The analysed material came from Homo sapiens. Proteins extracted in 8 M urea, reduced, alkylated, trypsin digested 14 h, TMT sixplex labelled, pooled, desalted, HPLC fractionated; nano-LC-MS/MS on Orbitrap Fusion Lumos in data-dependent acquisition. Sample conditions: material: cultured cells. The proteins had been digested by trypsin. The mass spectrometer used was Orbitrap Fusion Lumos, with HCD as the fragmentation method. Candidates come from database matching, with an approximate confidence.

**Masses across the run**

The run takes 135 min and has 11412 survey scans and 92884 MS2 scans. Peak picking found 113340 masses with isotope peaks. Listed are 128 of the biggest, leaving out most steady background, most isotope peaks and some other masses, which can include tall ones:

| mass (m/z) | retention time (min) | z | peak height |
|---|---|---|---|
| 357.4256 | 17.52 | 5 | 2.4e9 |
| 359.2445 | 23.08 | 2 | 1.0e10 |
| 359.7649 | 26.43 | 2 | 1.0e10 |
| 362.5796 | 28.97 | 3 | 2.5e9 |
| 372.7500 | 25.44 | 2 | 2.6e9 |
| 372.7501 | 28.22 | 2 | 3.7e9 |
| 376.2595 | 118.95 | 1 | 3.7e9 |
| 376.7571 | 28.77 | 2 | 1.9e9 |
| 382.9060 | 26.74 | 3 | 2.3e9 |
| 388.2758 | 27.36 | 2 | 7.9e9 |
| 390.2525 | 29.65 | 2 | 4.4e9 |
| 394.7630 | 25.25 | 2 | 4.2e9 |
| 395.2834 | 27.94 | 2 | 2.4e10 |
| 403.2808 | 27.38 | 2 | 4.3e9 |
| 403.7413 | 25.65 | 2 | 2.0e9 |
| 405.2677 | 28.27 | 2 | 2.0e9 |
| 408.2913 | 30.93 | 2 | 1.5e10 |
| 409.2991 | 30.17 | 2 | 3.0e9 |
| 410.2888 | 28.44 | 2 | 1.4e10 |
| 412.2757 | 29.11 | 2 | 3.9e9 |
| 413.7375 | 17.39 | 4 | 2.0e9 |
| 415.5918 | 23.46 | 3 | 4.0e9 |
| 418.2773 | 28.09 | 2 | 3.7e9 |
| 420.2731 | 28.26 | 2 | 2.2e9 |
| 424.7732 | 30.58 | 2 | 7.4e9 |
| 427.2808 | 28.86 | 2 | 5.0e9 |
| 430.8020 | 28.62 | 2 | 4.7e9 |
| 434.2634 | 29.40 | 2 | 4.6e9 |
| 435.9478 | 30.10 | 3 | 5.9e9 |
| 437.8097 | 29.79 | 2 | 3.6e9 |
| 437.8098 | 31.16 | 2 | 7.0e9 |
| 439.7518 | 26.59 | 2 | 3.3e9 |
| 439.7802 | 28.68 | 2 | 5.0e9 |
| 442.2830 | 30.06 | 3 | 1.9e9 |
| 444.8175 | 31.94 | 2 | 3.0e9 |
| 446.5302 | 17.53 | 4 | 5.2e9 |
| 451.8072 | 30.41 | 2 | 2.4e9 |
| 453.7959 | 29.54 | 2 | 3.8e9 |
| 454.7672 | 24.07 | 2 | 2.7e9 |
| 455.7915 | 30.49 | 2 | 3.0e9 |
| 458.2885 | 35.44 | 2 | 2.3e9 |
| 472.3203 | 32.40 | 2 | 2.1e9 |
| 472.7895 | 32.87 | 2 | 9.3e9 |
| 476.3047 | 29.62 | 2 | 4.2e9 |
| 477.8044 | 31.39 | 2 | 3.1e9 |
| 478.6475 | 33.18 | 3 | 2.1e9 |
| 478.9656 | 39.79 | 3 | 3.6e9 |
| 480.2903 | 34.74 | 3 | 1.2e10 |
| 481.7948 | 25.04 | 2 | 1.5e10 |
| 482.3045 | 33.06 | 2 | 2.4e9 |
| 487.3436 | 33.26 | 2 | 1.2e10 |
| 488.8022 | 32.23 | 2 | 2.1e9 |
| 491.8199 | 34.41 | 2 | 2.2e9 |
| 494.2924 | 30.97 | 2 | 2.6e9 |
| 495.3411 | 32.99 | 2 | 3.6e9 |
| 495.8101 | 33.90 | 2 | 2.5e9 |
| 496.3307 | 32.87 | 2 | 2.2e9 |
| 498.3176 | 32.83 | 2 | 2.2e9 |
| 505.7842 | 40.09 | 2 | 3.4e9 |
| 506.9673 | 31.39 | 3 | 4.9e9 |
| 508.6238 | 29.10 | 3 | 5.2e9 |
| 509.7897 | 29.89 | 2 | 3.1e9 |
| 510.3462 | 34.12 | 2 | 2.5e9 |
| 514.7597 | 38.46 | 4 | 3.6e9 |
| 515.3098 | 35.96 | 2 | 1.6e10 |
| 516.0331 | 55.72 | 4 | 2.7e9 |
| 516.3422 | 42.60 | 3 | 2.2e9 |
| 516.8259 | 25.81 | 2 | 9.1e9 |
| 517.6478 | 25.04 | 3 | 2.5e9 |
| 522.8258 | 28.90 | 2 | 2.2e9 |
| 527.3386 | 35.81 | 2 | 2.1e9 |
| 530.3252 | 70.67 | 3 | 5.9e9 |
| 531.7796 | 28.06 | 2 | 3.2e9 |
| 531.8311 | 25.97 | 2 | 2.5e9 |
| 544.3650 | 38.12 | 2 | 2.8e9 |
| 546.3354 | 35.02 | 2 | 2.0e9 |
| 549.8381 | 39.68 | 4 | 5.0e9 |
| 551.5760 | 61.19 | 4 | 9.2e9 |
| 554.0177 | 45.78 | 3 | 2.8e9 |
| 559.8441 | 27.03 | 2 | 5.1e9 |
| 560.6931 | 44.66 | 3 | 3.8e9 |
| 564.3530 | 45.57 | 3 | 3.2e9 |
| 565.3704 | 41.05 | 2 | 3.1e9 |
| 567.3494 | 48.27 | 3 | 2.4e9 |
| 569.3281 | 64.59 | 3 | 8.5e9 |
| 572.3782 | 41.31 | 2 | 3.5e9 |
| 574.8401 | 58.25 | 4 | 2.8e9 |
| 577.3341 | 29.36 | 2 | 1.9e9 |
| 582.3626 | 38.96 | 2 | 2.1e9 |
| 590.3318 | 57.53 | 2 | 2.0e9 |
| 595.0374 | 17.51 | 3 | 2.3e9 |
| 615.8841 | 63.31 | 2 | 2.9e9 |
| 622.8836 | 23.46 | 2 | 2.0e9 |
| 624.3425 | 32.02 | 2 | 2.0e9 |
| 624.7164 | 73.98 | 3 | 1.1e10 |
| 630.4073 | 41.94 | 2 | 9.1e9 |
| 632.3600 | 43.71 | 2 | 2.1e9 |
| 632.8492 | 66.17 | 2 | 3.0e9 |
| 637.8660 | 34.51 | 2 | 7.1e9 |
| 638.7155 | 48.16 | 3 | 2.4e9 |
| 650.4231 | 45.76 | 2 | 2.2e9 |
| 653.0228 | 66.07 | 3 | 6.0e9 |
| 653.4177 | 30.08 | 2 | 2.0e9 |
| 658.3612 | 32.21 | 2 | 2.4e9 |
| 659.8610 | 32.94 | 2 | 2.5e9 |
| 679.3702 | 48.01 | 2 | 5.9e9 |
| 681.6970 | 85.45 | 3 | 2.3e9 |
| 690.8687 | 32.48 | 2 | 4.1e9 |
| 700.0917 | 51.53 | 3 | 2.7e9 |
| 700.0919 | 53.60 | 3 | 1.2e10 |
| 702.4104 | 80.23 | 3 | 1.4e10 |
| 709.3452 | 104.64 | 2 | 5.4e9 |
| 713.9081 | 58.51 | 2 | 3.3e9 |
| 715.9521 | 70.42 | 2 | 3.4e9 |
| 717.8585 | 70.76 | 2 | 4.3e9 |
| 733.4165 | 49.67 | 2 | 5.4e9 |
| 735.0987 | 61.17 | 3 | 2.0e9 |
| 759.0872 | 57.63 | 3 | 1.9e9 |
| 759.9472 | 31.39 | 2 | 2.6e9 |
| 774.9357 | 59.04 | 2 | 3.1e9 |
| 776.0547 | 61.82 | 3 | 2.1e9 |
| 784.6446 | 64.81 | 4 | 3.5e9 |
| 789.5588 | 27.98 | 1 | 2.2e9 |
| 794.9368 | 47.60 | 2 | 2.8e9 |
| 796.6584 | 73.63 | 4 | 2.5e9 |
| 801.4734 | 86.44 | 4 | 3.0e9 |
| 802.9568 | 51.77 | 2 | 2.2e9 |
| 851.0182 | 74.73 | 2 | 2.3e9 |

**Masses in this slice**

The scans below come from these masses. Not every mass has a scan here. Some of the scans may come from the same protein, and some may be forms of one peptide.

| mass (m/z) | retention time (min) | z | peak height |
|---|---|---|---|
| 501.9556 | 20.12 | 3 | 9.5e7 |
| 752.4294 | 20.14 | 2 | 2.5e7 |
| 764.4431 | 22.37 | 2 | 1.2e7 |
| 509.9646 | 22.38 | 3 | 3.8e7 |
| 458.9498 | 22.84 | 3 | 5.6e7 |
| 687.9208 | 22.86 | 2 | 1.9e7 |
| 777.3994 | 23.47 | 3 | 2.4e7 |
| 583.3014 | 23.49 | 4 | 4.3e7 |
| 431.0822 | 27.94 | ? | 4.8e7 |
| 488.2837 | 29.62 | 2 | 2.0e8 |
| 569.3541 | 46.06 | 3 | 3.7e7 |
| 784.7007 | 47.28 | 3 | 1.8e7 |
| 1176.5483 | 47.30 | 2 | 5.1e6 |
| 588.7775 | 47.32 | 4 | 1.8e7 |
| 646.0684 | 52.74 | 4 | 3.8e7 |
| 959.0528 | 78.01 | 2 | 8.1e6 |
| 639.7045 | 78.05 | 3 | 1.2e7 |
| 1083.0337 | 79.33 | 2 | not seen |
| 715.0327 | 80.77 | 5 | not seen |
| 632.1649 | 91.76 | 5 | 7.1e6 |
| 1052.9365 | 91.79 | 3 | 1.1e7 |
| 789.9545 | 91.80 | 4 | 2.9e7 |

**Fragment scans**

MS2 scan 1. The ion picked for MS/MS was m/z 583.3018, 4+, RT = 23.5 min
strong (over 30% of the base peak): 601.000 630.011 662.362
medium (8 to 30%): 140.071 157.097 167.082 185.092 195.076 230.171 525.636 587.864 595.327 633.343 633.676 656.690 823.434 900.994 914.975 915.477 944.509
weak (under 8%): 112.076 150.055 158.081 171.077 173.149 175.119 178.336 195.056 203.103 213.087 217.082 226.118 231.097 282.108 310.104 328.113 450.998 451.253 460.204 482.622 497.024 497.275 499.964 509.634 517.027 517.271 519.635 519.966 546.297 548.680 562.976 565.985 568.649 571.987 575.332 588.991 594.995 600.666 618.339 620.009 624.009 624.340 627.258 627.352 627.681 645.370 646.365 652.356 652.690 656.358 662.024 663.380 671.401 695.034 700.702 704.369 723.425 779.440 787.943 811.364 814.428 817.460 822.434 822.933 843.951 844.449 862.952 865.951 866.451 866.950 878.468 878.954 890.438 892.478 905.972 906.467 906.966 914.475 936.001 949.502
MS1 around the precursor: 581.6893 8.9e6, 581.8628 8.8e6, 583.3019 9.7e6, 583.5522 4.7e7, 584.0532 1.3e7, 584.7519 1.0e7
Top hit: ETDPSPEERDK[+229.1629]K[+229.1629]PQES (near certain)
Identified fragments:
- internal PS-CO, 157.097
- internal PS-H2O, 167.082
- internal PS, 185.092
- a2, 203.103
- b2-H2O, 213.087
- y2-H2O, 217.082
- internal PQ, 226.118
- intact tag, 230.171
- b2, 231.097
- b3-H2O, 328.113
- y4, 460.204
- y8+++, 482.622
- y13++++, 497.024
- y13++++ M+1, 497.275
- y9+++, 525.636
- y10+++, 568.649
- y6++, 587.864
- y11+++, 601.000
- b12+++, 624.340
- b6, 627.258
- y12+++, 630.011
- y7++, 645.370
- b13+++, 656.690
- y13+++, 662.362
- y14+++, 700.702
- y8++, 723.425
- y9-NH3++, 779.440
- y9++, 787.943
- y5, 817.460
- y10-NH3++, 843.951
- y10-NH3++ M+1, 844.449
- y11-NH3++, 892.478
- y11++, 900.994
- b12++, 936.001
- y12++, 944.509

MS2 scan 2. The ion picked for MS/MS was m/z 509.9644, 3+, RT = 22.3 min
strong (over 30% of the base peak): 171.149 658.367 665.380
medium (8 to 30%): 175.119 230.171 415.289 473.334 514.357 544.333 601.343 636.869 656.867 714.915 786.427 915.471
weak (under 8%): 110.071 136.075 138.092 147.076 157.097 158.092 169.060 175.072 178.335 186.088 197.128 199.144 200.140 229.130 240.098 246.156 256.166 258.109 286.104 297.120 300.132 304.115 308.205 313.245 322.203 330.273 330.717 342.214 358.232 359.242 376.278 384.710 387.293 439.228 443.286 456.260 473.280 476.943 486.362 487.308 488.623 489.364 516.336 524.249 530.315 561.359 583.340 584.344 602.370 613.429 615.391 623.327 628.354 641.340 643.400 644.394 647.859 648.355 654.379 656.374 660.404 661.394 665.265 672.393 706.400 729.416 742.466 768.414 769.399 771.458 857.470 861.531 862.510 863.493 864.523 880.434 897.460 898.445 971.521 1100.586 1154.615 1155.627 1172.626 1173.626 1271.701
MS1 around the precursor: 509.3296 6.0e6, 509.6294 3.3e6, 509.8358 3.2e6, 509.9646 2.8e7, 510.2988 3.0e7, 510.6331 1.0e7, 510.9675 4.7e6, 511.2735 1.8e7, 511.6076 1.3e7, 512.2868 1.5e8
Top hit: VVGK[+229.1629]EQGQNLAR (near certain)
Identified fragments:
- internal VG, 157.097
- y1-NH3, 158.092
- a2, 171.149
- y1, 175.119
- internal QG, 186.088
- b2, 199.144
- y2-NH3, 229.130
- intact tag, 230.171
- internal EQ-H2O, 240.098
- y2, 246.156
- b3, 256.166
- internal EQ, 258.109
- internal GQN, 300.132
- y3-NH3, 342.214
- y3, 359.242
- internal GK[+229.1629]-CO, 387.293
- internal GK[+229.1629], 415.289
- y4-NH3, 456.260
- y4, 473.280
- y11+++, 476.943
- internal K[+229.1629]E, 487.308
- internal VGK[+229.1629], 514.357
- internal GK[+229.1629]E, 544.333
- y5, 601.343
- b4, 613.429
- y9-NH3++, 628.354
- y9++, 636.869
- y6-NH3, 641.340
- internal VGK[+229.1629]E, 643.400
- y10-H2O++, 656.374
- y10-NH3++, 656.867
- y6, 658.367
- y10++, 665.380
- internal GK[+229.1629]EQ, 672.393
- y11-NH3++, 706.400
- y11++, 714.915
- b5, 742.466
- y7-NH3, 769.399
- y7, 786.427
- y8-H2O, 897.460
- y8-NH3, 898.445
- y8, 915.471

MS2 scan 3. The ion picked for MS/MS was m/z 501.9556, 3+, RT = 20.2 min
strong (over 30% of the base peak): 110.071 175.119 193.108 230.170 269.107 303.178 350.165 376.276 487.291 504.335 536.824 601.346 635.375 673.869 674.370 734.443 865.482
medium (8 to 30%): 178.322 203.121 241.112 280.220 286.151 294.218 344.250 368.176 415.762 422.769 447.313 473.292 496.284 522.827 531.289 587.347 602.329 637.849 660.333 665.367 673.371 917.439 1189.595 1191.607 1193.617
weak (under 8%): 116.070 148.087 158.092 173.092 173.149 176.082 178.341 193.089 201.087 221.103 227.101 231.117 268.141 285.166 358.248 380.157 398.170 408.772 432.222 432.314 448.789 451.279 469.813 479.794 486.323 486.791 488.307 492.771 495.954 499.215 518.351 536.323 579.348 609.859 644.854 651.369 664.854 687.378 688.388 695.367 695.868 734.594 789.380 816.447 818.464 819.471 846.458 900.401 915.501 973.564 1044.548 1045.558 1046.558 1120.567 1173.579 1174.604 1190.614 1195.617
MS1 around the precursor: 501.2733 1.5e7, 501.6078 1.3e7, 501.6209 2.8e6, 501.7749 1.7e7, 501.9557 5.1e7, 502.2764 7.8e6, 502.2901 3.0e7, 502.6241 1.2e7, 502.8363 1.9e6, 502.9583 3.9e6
Top hit: [+229.1629]-K[+229.1629]QEEVEQR (near certain)
Identified fragments:
- y1-NH3, 158.092
- y1, 175.119
- intact tag, 230.170
- y2-H2O, 285.166
- y2-NH3, 286.151
- b1++, 294.218
- y2, 303.178
- b2++, 358.248
- b3++, 422.769
- y3, 432.222
- b4++, 487.291
- prec-H2O+++, 495.954
- prec-NH3+++, 496.284
- y4, 531.289
- b5++, 536.824
- b6++, 601.346
- y5, 660.333
- b7++, 665.367
- y6, 789.380
- y7-NH3, 900.401
- y7, 917.439
- b4, 973.564

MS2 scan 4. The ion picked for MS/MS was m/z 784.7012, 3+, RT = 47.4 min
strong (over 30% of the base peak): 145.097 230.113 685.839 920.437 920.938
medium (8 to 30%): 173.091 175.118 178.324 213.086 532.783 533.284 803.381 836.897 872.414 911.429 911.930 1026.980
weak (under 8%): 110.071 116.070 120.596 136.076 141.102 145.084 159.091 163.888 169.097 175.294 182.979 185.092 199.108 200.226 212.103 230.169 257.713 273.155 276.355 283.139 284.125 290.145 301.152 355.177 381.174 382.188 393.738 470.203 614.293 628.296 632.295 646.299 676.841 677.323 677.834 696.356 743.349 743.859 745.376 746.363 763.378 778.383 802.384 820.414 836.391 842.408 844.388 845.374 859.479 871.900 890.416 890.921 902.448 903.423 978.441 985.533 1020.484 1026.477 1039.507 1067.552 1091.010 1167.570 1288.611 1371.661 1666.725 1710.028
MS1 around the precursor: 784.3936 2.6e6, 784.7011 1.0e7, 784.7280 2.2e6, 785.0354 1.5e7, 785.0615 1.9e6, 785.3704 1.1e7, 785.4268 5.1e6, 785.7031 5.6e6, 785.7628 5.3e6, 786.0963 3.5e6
Top hit: TAGAPDPAWDWQHVGPGYRDR (near certain)
Identified fragments:
- H immonium, 110.071
- Y immonium, 136.076
- internal AP-CO, 141.102
- a2, 145.097
- W immonium, 159.091
- internal AP, 169.097
- b2, 173.091
- y1, 175.118
- internal PD-CO, 185.092
- b3-H2O, 212.103
- internal PD, 213.086
- b3, 230.113
- a4, 273.155
- b4-H2O, 283.139
- internal APD, 284.125
- y2, 290.145
- b4, 301.152
- internal PAW, 355.177
- internal APDP, 381.174
- internal DPAW, 470.203
- y11-H2O++, 676.841
- y11-NH3++, 677.323
- y11++, 685.839
- y12++, 743.349
- y6-H2O, 745.376
- y6-NH3, 746.363
- y6, 763.378
- y7-H2O, 802.384
- y7-NH3, 803.381
- y7, 820.414
- y13++, 836.391
- y13++ M+1, 836.897
- y14++, 871.900
- y8-NH3, 902.448
- y15-H2O++, 911.429
- y15-NH3++, 911.930
- y15++, 920.437
- y15++ M+1, 920.938
- y17++, 1026.477
- y9-NH3, 1039.507
- y10-NH3, 1167.570

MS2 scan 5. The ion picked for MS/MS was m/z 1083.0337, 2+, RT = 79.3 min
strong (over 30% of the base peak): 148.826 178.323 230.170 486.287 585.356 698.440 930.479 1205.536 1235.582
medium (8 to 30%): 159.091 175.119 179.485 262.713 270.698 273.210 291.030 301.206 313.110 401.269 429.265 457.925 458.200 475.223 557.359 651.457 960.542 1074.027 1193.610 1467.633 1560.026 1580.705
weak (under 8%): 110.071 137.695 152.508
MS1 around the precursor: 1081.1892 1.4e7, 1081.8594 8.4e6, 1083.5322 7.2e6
Top hit: [+229.1629]-AQGVLFDC[+57.0215]DGVLWNGER (near certain)
Identified fragments:
- W immonium, 159.091
- y1, 175.119
- intact tag, 230.170
- a1, 273.210
- b1, 301.206
- a2, 401.269
- b2, 429.265
- y4-NH3, 458.200
- y4, 475.223
- b3, 486.287
- a4, 557.359
- b4, 585.356
- b5, 698.440
- y8, 930.479
- b7, 960.542
- prec-H2O++, 1074.027
- y10, 1205.536
- b9, 1235.582
- y12, 1467.633
- y13, 1580.705

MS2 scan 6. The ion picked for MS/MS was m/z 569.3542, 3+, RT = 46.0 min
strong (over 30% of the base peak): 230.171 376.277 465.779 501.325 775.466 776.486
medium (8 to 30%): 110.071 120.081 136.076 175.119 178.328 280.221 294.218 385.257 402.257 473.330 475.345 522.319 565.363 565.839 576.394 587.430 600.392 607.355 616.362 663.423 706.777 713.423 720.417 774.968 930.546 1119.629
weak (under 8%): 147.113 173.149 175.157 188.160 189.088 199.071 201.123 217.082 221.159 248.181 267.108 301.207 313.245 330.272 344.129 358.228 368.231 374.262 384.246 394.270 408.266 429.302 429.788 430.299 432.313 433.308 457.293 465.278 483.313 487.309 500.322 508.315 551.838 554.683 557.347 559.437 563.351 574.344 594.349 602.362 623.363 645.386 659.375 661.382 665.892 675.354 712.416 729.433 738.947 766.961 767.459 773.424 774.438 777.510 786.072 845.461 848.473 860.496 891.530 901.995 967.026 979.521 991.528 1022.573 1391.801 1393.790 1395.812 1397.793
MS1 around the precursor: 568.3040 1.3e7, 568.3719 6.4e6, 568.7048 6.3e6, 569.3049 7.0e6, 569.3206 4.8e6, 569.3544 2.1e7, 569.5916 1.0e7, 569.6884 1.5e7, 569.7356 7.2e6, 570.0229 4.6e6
Top hit: [+229.1629]-K[+229.1629]PMDLSTVK[+229.1629] (near certain)
Identified fragments:
- intact tag, 230.171
- b1++, 294.218
- internal PMD, 344.129
- y1, 376.277
- b3++, 408.266
- b4++, 465.779
- y2, 475.345
- b5++, 522.319
- a1, 559.437
- prec-H2O+++, 563.351
- b6++, 565.839
- y3, 576.394
- b1, 587.430
- b7-H2O++, 607.355
- b7++, 616.362
- y4, 663.423
- b8++, 665.892
- y6, 891.530
- b4, 930.546
- y7, 1022.573
- y8, 1119.629

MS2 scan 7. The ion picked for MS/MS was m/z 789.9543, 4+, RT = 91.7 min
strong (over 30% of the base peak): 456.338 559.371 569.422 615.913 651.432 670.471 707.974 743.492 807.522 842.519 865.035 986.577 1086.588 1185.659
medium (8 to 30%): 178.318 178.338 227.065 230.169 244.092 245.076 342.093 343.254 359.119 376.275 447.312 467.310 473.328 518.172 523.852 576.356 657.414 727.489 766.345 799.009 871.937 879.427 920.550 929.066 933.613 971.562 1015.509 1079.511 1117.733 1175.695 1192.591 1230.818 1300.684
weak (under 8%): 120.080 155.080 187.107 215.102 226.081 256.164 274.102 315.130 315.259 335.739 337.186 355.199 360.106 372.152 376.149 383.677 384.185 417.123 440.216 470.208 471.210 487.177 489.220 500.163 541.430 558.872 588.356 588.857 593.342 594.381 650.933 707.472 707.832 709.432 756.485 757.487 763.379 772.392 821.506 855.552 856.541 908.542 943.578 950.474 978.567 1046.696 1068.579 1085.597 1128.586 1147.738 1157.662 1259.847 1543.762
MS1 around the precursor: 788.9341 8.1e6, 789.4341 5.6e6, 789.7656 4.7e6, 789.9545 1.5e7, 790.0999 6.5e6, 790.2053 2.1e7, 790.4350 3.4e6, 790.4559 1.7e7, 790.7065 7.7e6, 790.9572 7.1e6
Top hit: [+229.1629]-IIITGDEDVDQDQALALAIK[+229.1629]EAK[+229.1629] (near certain)
Identified fragments:
- internal DV-CO, 187.107
- internal DV, 215.102
- internal DE-H2O, 227.065
- intact tag, 230.169
- internal DQ, 244.092
- internal DE, 245.076
- internal ALA, 256.164
- internal TGD, 274.102
- internal DQA, 315.130
- a1, 315.259
- internal DED-H2O, 342.093
- b1, 343.254
- internal DQD, 359.119
- internal DED, 360.106
- internal QDQ, 372.152
- y1, 376.275
- internal GDED, 417.123
- y2, 447.312
- b2, 456.338
- y4++, 467.310
- internal DQDQ, 487.177
- y5++, 523.852
- a3, 541.430
- y6++, 559.371
- b3, 569.422
- y3, 576.356
- y7++, 615.913
- y8++, 651.432
- b4, 670.471
- y9++, 707.974
- b5, 727.489
- y10++, 743.492
- y11-NH3++, 799.009
- y11++, 807.522
- b6, 842.519
- y12++, 865.035
- y13-NH3++, 920.550
- y13++, 929.066
- y4, 933.613
- b7, 971.562
- y14++, 986.577
- y5, 1046.696
- b8-H2O, 1068.579
- b8, 1086.588
- y6, 1117.733
- a9, 1157.662
- b9, 1185.659
- y7, 1230.818
- b10, 1300.684
- b12, 1543.762

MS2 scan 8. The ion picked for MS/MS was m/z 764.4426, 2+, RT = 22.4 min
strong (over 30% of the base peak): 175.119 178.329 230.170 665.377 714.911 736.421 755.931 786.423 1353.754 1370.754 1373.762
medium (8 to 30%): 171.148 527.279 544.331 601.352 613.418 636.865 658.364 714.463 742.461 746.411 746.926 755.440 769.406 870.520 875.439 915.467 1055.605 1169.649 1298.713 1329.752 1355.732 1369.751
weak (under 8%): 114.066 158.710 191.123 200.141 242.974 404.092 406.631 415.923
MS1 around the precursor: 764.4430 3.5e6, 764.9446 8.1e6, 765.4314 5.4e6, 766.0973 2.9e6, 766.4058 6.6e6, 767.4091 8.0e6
Same neutral mass as scan 2, at another charge and at about the same time. Shared peaks include that scan's b5, y1, y6, y7, y8, y9++, y10++ and y11++.
Top hit: VVGK[+229.1629]EQGQNLAR (near certain)
Identified fragments:
- a2, 171.148
- y1, 175.119
- intact tag, 230.170
- internal GK[+229.1629]E, 544.331
- b4, 613.418
- y9++, 636.865
- y6, 658.364
- y10++, 665.377
- y11++, 714.911
- b5, 742.461
- prec-H2O++, 755.440
- prec-NH3++, 755.931
- y7-NH3, 769.406
- y7, 786.423
- b6, 870.520
- y8, 915.467
- b8, 1055.605
- b9, 1169.649
- y10, 1329.752
- b11, 1353.754

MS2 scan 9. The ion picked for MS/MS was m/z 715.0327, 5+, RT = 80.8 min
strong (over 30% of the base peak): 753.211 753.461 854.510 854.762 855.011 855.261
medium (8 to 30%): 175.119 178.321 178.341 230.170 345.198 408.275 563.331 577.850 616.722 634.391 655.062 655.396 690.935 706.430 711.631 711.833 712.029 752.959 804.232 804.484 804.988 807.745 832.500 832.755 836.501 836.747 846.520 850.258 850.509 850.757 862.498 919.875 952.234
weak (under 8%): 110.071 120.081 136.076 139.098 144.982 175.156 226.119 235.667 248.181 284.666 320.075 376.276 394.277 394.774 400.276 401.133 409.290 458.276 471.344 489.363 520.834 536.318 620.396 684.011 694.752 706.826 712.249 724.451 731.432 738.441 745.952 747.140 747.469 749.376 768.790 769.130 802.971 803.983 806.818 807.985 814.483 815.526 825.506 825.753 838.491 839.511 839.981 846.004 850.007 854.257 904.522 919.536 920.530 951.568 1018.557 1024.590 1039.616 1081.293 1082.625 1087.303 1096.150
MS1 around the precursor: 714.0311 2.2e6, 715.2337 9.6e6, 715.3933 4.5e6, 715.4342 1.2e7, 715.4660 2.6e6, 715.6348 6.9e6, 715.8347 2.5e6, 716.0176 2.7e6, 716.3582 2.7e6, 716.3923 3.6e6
Top hit: [+229.1629]-DLK[+229.1629]PQNLLIDDK[+229.1629]GTIK[+229.1629]LADFGLAR (near certain)
Identified fragments:
- F immonium, 120.081
- y1, 175.119
- intact tag, 230.170
- b1, 345.198
- b3++, 408.275
- b2, 458.276
- b5++, 520.834
- y5, 563.331
- b6++, 577.850
- y13+++, 616.722
- b7++, 634.391
- y14+++, 655.062
- y14+++ M+1, 655.396
- b8++, 690.935
- prec-NH3^5, 711.631
- prec-NH3^5 M+1, 711.833
- prec-NH3^5 M+2, 712.029
- y12++, 745.952
- b9++, 747.469
- y17+++, 768.790
- y17+++ M+1, 769.130
- b10++, 804.988
- b3, 815.526
- b11++, 862.498
- y21+++, 919.536
- y21+++ M+1, 919.875
- y15++, 1039.616
- y16++, 1096.150

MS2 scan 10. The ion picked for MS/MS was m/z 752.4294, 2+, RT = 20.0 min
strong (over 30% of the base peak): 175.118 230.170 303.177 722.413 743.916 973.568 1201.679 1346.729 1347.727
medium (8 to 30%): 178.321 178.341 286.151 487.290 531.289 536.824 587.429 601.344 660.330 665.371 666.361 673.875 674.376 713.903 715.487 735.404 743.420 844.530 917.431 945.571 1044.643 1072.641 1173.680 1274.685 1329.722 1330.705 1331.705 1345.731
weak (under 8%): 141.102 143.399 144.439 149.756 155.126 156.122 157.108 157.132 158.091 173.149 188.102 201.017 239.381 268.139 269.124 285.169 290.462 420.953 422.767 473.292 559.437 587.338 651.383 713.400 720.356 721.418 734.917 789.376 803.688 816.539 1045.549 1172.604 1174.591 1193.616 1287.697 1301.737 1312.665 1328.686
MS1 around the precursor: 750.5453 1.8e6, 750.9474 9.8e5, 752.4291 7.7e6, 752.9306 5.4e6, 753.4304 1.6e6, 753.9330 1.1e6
The same neutral mass as scan 3, at another charge and at about the same time. The peaks in common include that scan's b6++, b7++, y1, y2, y4, y5, y6 and y7.
Top hit: [+229.1629]-K[+229.1629]QEEVEQR (near certain)
Identified fragments:
- y1-H2O, 157.108
- y1-NH3, 158.091
- y1, 175.118
- intact tag, 230.170
- y2-H2O, 285.169
- y2-NH3, 286.151
- y2, 303.177
- b4++, 487.290
- y4, 531.289
- b5++, 536.824
- a1, 559.437
- b1, 587.429
- b6++, 601.344
- y5, 660.330
- b7++, 665.371
- b2, 715.487
- prec-H2O++, 743.420
- prec-NH3++, 743.916
- y6, 789.376
- a3, 816.539
- b3, 844.530
- y7, 917.431
- a4, 945.571
- b4, 973.568
- a5, 1044.643
- b5, 1072.641
- a6, 1173.680
- b6, 1201.679

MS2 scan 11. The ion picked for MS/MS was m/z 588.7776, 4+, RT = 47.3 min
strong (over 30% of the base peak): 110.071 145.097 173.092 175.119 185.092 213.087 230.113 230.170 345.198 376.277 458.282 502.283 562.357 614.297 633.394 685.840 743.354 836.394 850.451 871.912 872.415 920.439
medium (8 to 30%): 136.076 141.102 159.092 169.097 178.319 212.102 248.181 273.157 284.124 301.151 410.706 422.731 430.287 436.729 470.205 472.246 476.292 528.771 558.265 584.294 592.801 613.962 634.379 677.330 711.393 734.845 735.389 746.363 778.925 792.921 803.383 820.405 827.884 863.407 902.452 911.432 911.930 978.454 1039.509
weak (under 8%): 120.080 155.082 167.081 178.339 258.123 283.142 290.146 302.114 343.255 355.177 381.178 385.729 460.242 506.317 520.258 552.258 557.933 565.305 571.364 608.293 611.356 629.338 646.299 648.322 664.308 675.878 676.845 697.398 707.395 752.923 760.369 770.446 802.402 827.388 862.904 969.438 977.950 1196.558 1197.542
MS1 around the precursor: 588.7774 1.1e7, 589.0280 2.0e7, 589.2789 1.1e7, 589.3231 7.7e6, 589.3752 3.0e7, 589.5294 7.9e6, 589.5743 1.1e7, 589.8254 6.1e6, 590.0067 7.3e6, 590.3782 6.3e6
Same neutral mass as scan 4, in a different charge state and at about the same time. Recurring here: that scan's y1, y2, y7, y11++, y12++, y13++, y14++ and y15++.
Top hit: TAGAPDPAWDWQHVGPGYRDR (near certain)
Identified fragments:
- H immonium, 110.071
- Y immonium, 136.076
- internal AP-CO, 141.102
- a2, 145.097
- b2-H2O, 155.082
- W immonium, 159.092
- internal AP, 169.097
- b2, 173.092
- y1, 175.119
- internal PD-CO, 185.092
- b3-H2O, 212.102
- internal PD, 213.087
- b3, 230.113
- internal AW, 258.123
- a4, 273.157
- b4-H2O, 283.142
- internal APD, 284.124
- y2, 290.146
- b4, 301.151
- internal WD, 302.114
- internal PAW, 355.177
- internal APDP, 381.178
- y7++, 410.706
- y8++, 460.242
- internal DPAW, 470.205
- y9-NH3++, 520.258
- y9++, 528.771
- y13+++, 557.933
- y13+++ M+1, 558.265
- y10++, 592.801
- y15+++, 613.962
- y15+++ M+1, 614.297
- y5-H2O, 648.322
- y11-NH3++, 677.330
- y11++, 685.840
- y12-NH3++, 734.845
- y12++, 743.354
- y6-NH3, 746.363
- y7-H2O, 802.402
- y7-NH3, 803.383
- y7, 820.405
- y13-H2O++, 827.388
- y13-NH3++, 827.884
- y13++, 836.394
- y14-H2O++, 862.904
- y14-H2O++ M+1, 863.407
- y14++, 871.912
- y14++ M+1, 872.415
- y8-NH3, 902.452
- y15-H2O++, 911.432
- y15-NH3++, 911.930
- y15++, 920.439
- y16-NH3++, 969.438
- y16++, 977.950
- y16++ M+1, 978.454
- y9-NH3, 1039.509

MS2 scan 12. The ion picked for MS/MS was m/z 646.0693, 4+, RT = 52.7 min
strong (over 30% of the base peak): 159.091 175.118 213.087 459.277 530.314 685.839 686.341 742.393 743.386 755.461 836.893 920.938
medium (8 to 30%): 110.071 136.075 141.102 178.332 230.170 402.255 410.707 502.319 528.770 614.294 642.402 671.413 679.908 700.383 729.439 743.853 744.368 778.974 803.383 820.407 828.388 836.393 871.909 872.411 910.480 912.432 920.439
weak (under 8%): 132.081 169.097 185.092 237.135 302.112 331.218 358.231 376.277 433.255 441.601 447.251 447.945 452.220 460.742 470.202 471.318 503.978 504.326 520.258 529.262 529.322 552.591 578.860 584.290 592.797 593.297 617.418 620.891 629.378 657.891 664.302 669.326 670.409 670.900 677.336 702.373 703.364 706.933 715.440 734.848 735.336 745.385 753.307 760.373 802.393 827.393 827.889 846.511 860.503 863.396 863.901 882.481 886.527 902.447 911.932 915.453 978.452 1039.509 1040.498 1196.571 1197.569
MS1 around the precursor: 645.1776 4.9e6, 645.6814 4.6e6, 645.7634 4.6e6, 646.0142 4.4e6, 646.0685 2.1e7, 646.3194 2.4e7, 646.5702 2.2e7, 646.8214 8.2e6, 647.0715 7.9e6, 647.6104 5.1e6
Against scan 4, the neutral mass is about 229.17 Da heavier. Shared peaks include scan 4's y1, y7, y11++, y13++, y14++ and y15++. Moved by the same mass: scan 4's b2 to 402.255, b3 to 459.277, b4 to 530.314.
Top hit: [+229.1629]-TAGAPDPAWDWQHVGPGYRDR (near certain)
Identified fragments:
- H immonium, 110.071
- Y immonium, 136.075
- internal AP-CO, 141.102
- W immonium, 159.091
- internal AP, 169.097
- y1, 175.118
- internal PD-CO, 185.092
- internal PD, 213.087
- intact tag, 230.170
- internal HV, 237.135
- internal WD, 302.112
- b1, 331.218
- b2, 402.255
- y7++, 410.707
- b3, 459.277
- internal DPAW, 470.202
- a4, 502.319
- y9-NH3++, 520.258
- y9++, 528.770
- b4, 530.314
- y10-NH3++, 584.290
- y10++, 592.797
- y11++, 685.839
- y11++ M+1, 686.341
- b6, 742.393
- y7-H2O, 802.393
- y7-NH3, 803.383
- y7, 820.407
- y13-H2O++, 827.393
- y13-H2O++ M+1, 827.889
- y13-H2O++ M+2, 828.388
- y13++, 836.393
- y14-NH3++, 863.396
- y14-NH3++ M+1, 863.901
- y14++, 871.909
- y8-NH3, 902.447
- b8, 910.480
- y15-NH3++, 911.932
- y15-NH3++ M+1, 912.432
- y15++, 920.439
- y9-NH3, 1039.509

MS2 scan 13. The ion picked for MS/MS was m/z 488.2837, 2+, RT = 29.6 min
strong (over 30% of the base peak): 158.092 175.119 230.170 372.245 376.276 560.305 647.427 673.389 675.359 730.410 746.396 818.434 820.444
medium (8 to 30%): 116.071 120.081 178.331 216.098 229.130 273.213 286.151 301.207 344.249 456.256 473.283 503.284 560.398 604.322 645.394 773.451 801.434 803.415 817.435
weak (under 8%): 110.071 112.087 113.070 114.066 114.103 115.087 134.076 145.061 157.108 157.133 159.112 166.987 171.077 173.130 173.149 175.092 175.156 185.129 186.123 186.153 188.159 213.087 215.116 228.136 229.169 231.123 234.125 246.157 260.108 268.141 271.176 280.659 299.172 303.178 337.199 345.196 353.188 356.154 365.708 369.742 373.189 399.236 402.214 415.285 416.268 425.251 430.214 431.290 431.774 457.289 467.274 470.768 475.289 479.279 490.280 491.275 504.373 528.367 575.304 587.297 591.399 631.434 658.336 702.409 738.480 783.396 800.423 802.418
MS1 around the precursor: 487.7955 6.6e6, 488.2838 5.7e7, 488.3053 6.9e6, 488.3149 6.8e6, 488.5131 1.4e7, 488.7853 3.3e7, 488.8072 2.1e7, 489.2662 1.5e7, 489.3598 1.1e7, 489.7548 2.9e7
Top hit: [+229.1629]-AAMGLGAR (near certain)
Identified fragments:
- R-NH3 immonium, 112.087
- y1-H2O, 157.108
- y1-NH3, 158.092
- y1, 175.119
- internal GLG, 228.136
- y2-NH3, 229.130
- intact tag, 230.170
- y2, 246.157
- internal AMG, 260.108
- a1, 273.213
- y3-NH3, 286.151
- internal GLGA, 299.172
- b1, 301.207
- y3, 303.178
- a2, 344.249
- b2, 372.245
- internal AMGL, 373.189
- y4-NH3, 399.236
- y5-NH3, 456.256
- y5, 473.283
- a3, 475.289
- prec-H2O++, 479.279
- b3, 503.284
- b4, 560.305
- y6-NH3, 587.297
- y6, 604.322
- a5, 645.394
- y7-NH3, 658.336
- b5, 673.389
- y7, 675.359
- b6, 730.410

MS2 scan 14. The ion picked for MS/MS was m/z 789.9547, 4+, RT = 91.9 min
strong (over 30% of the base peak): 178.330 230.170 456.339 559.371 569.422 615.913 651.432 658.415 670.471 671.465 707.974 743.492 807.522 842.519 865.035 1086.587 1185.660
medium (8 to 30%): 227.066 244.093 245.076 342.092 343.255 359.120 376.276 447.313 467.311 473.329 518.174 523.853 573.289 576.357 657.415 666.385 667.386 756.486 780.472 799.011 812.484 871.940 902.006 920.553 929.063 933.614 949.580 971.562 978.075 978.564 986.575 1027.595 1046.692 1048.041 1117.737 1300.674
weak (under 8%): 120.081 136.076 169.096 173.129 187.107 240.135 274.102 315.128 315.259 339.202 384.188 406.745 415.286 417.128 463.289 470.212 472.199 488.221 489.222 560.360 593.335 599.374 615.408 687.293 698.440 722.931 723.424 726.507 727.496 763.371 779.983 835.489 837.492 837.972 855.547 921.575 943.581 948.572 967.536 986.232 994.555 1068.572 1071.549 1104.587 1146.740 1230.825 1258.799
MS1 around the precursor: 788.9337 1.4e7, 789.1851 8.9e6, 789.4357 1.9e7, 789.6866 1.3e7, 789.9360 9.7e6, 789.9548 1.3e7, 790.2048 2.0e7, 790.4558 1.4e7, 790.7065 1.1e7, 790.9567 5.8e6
Same precursor as scan 7 and at about the same time. The peaks in common include that scan's y7++, y8++, y9++, y10++, y11++, y12++, y13++ and y14++.
Top hit: [+229.1629]-IIITGDEDVDQDQALALAIK[+229.1629]EAK[+229.1629] (near certain)
Identified fragments:
- internal DE-H2O, 227.066
- intact tag, 230.170
- internal DQ, 244.093
- internal DE, 245.076
- internal TGD, 274.102
- internal DQA, 315.128
- a1, 315.259
- b1, 343.255
- internal DQD, 359.120
- y1, 376.276
- internal GDED, 417.128
- y2, 447.313
- b2, 456.339
- y4++, 467.311
- y5++, 523.853
- y6++, 559.371
- b3, 569.422
- y3, 576.357
- y7++, 615.913
- y8++, 651.432
- b4, 670.471
- y9++, 707.974
- b5, 727.496
- y10++, 743.492
- y11-NH3++, 799.011
- y11++, 807.522
- b6, 842.519
- y12++, 865.035
- y13-NH3++, 920.553
- y13++, 929.063
- y4, 933.614
- b7, 971.562
- y14++, 986.575
- y15-NH3++, 1027.595
- y5, 1046.692
- b8-H2O, 1068.572
- b8, 1086.587
- y6, 1117.737
- b9, 1185.660
- y7, 1230.825
- b10, 1300.674

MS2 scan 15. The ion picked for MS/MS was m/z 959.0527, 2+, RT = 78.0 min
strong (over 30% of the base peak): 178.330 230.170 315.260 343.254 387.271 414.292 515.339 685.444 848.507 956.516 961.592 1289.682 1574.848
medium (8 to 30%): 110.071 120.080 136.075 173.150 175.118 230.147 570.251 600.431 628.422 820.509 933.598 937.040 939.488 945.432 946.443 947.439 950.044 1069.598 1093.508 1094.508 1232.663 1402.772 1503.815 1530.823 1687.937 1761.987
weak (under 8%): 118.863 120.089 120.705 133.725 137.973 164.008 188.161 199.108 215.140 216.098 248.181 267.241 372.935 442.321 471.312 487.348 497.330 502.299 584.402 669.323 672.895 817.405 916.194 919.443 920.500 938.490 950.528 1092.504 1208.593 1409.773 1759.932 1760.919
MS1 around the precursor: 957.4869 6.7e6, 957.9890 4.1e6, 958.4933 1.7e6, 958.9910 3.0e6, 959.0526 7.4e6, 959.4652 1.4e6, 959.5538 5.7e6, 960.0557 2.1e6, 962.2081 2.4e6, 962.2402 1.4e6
Top hit: [+229.1629]-IATLGYLPTQQDVLR (near certain)
Identified fragments:
- Y immonium, 136.075
- y1, 175.118
- internal PT, 199.108
- internal TL, 215.140
- intact tag, 230.170
- a1, 315.260
- b1, 343.254
- y3, 387.271
- b2, 414.292
- a3, 487.348
- b3-H2O, 497.330
- y4, 502.299
- b3, 515.339
- internal PTQQD, 570.251
- a4, 600.431
- b4, 628.422
- internal PTQQDV, 669.323
- b5, 685.444
- a6, 820.509
- b6, 848.507
- a7, 933.598
- y8-NH3, 939.488
- prec-H2O++, 950.044
- y8, 956.516
- b7, 961.592
- y9, 1069.598
- y10, 1232.663
- y11, 1289.682
- y12, 1402.772
- y13, 1503.815
- b12, 1530.823
- y14, 1574.848

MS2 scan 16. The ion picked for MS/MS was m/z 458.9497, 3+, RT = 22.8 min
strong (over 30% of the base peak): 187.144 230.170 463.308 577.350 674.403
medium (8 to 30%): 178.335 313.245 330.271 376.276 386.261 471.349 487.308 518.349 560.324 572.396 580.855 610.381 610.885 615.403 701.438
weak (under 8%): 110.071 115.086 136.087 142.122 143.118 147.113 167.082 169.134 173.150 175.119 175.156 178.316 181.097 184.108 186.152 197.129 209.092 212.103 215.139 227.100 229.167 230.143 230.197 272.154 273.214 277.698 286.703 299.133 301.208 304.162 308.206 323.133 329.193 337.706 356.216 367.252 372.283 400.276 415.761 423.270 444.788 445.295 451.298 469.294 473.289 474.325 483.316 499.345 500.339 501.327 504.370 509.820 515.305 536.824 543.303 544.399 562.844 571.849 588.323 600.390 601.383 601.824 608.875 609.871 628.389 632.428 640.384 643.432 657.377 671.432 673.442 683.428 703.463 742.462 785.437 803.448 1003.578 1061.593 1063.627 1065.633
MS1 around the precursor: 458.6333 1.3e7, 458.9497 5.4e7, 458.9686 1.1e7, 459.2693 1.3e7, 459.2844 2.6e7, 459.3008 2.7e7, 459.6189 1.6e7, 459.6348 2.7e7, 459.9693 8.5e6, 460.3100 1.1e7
Top hit: TLK[+229.1629]EPNSK[+229.1629] (near certain)
Identified fragments:
- internal PN-CO, 184.108
- a2, 187.144
- b2-H2O, 197.129
- internal PN, 212.103
- b2, 215.139
- intact tag, 230.170
- b3-H2O++, 277.698
- b3++, 286.703
- internal PNS, 299.133
- y4-NH3++, 329.193
- y4++, 337.706
- y1, 376.276
- y2-H2O, 445.295
- y2, 463.308
- internal K[+229.1629]E-H2O, 469.294
- internal LK[+229.1629], 471.349
- internal K[+229.1629]E, 487.308
- a3, 544.399
- y3-NH3, 560.324
- y6-H2O++, 571.849
- b3, 572.396
- y3, 577.350
- y6++, 580.855
- internal LK[+229.1629]E, 600.390
- y7-H2O++, 628.389
- y4-NH3, 657.377
- a4, 673.442
- y4, 674.403
- b4-H2O, 683.428
- b4, 701.438
- y5-H2O, 785.437
- y5, 803.448

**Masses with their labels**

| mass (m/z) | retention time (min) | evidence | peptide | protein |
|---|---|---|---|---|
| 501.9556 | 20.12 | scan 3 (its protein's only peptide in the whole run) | [+229.1629]-K[+229.1629]QEEVEQR | PYURF (rests on one peptide) |
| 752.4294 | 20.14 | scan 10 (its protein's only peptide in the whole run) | [+229.1629]-K[+229.1629]QEEVEQR | PYURF (rests on one peptide) |
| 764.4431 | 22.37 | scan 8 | VVGK[+229.1629]EQGQNLAR | RAP1B (or a close relative) |
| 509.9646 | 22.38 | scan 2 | VVGK[+229.1629]EQGQNLAR | RAP1B (or a close relative) |
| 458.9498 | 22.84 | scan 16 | TLK[+229.1629]EPNSK[+229.1629] | EPB41L1 |
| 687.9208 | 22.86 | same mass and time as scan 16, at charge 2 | TLK[+229.1629]EPNSK[+229.1629] | EPB41L1 |
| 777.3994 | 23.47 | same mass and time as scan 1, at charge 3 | ETDPSPEERDK[+229.1629]K[+229.1629]PQES | EPB41L1 |
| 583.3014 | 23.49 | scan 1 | ETDPSPEERDK[+229.1629]K[+229.1629]PQES | EPB41L1 |
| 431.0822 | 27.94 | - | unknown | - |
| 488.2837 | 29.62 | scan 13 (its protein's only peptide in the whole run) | [+229.1629]-AAMGLGAR | ILVBL (rests on one peptide) |
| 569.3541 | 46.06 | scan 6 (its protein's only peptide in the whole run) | [+229.1629]-K[+229.1629]PMDLSTVK[+229.1629] | TRIM33 (rests on one peptide) |
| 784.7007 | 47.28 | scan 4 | TAGAPDPAWDWQHVGPGYRDR | NOL3 |
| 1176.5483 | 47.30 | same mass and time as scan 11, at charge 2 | TAGAPDPAWDWQHVGPGYRDR | NOL3 |
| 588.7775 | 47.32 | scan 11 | TAGAPDPAWDWQHVGPGYRDR | NOL3 |
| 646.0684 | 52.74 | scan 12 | [+229.1629]-TAGAPDPAWDWQHVGPGYRDR | NOL3 |
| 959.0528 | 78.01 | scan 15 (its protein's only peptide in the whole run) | [+229.1629]-IATLGYLPTQQDVLR | GNA11 (rests on one peptide) |
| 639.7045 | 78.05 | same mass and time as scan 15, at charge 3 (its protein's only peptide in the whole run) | [+229.1629]-IATLGYLPTQQDVLR | GNA11 (rests on one peptide) |
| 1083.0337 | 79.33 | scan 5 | [+229.1629]-AQGVLFDC[+57.0215]DGVLWNGER | PDXP |
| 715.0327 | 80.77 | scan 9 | [+229.1629]-DLK[+229.1629]PQNLLIDDK[+229.1629]GTIK[+229.1629]LADFGLAR | CDK1 |
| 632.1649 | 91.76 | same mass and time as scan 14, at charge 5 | [+229.1629]-IIITGDEDVDQDQALALAIK[+229.1629]EAK[+229.1629] | EPB41L1 |
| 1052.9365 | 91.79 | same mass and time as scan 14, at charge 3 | [+229.1629]-IIITGDEDVDQDQALALAIK[+229.1629]EAK[+229.1629] | EPB41L1 |
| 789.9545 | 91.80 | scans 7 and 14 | [+229.1629]-IIITGDEDVDQDQALALAIK[+229.1629]EAK[+229.1629] | EPB41L1 |

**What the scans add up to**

- Scans 1, 7, 14 and 16: 3 peptides of Band 4.1-like protein 1 (EPB41L1, Q9H4G0). These scans cover residues 517-524, 828-850 and 866-881 of its 881 residues.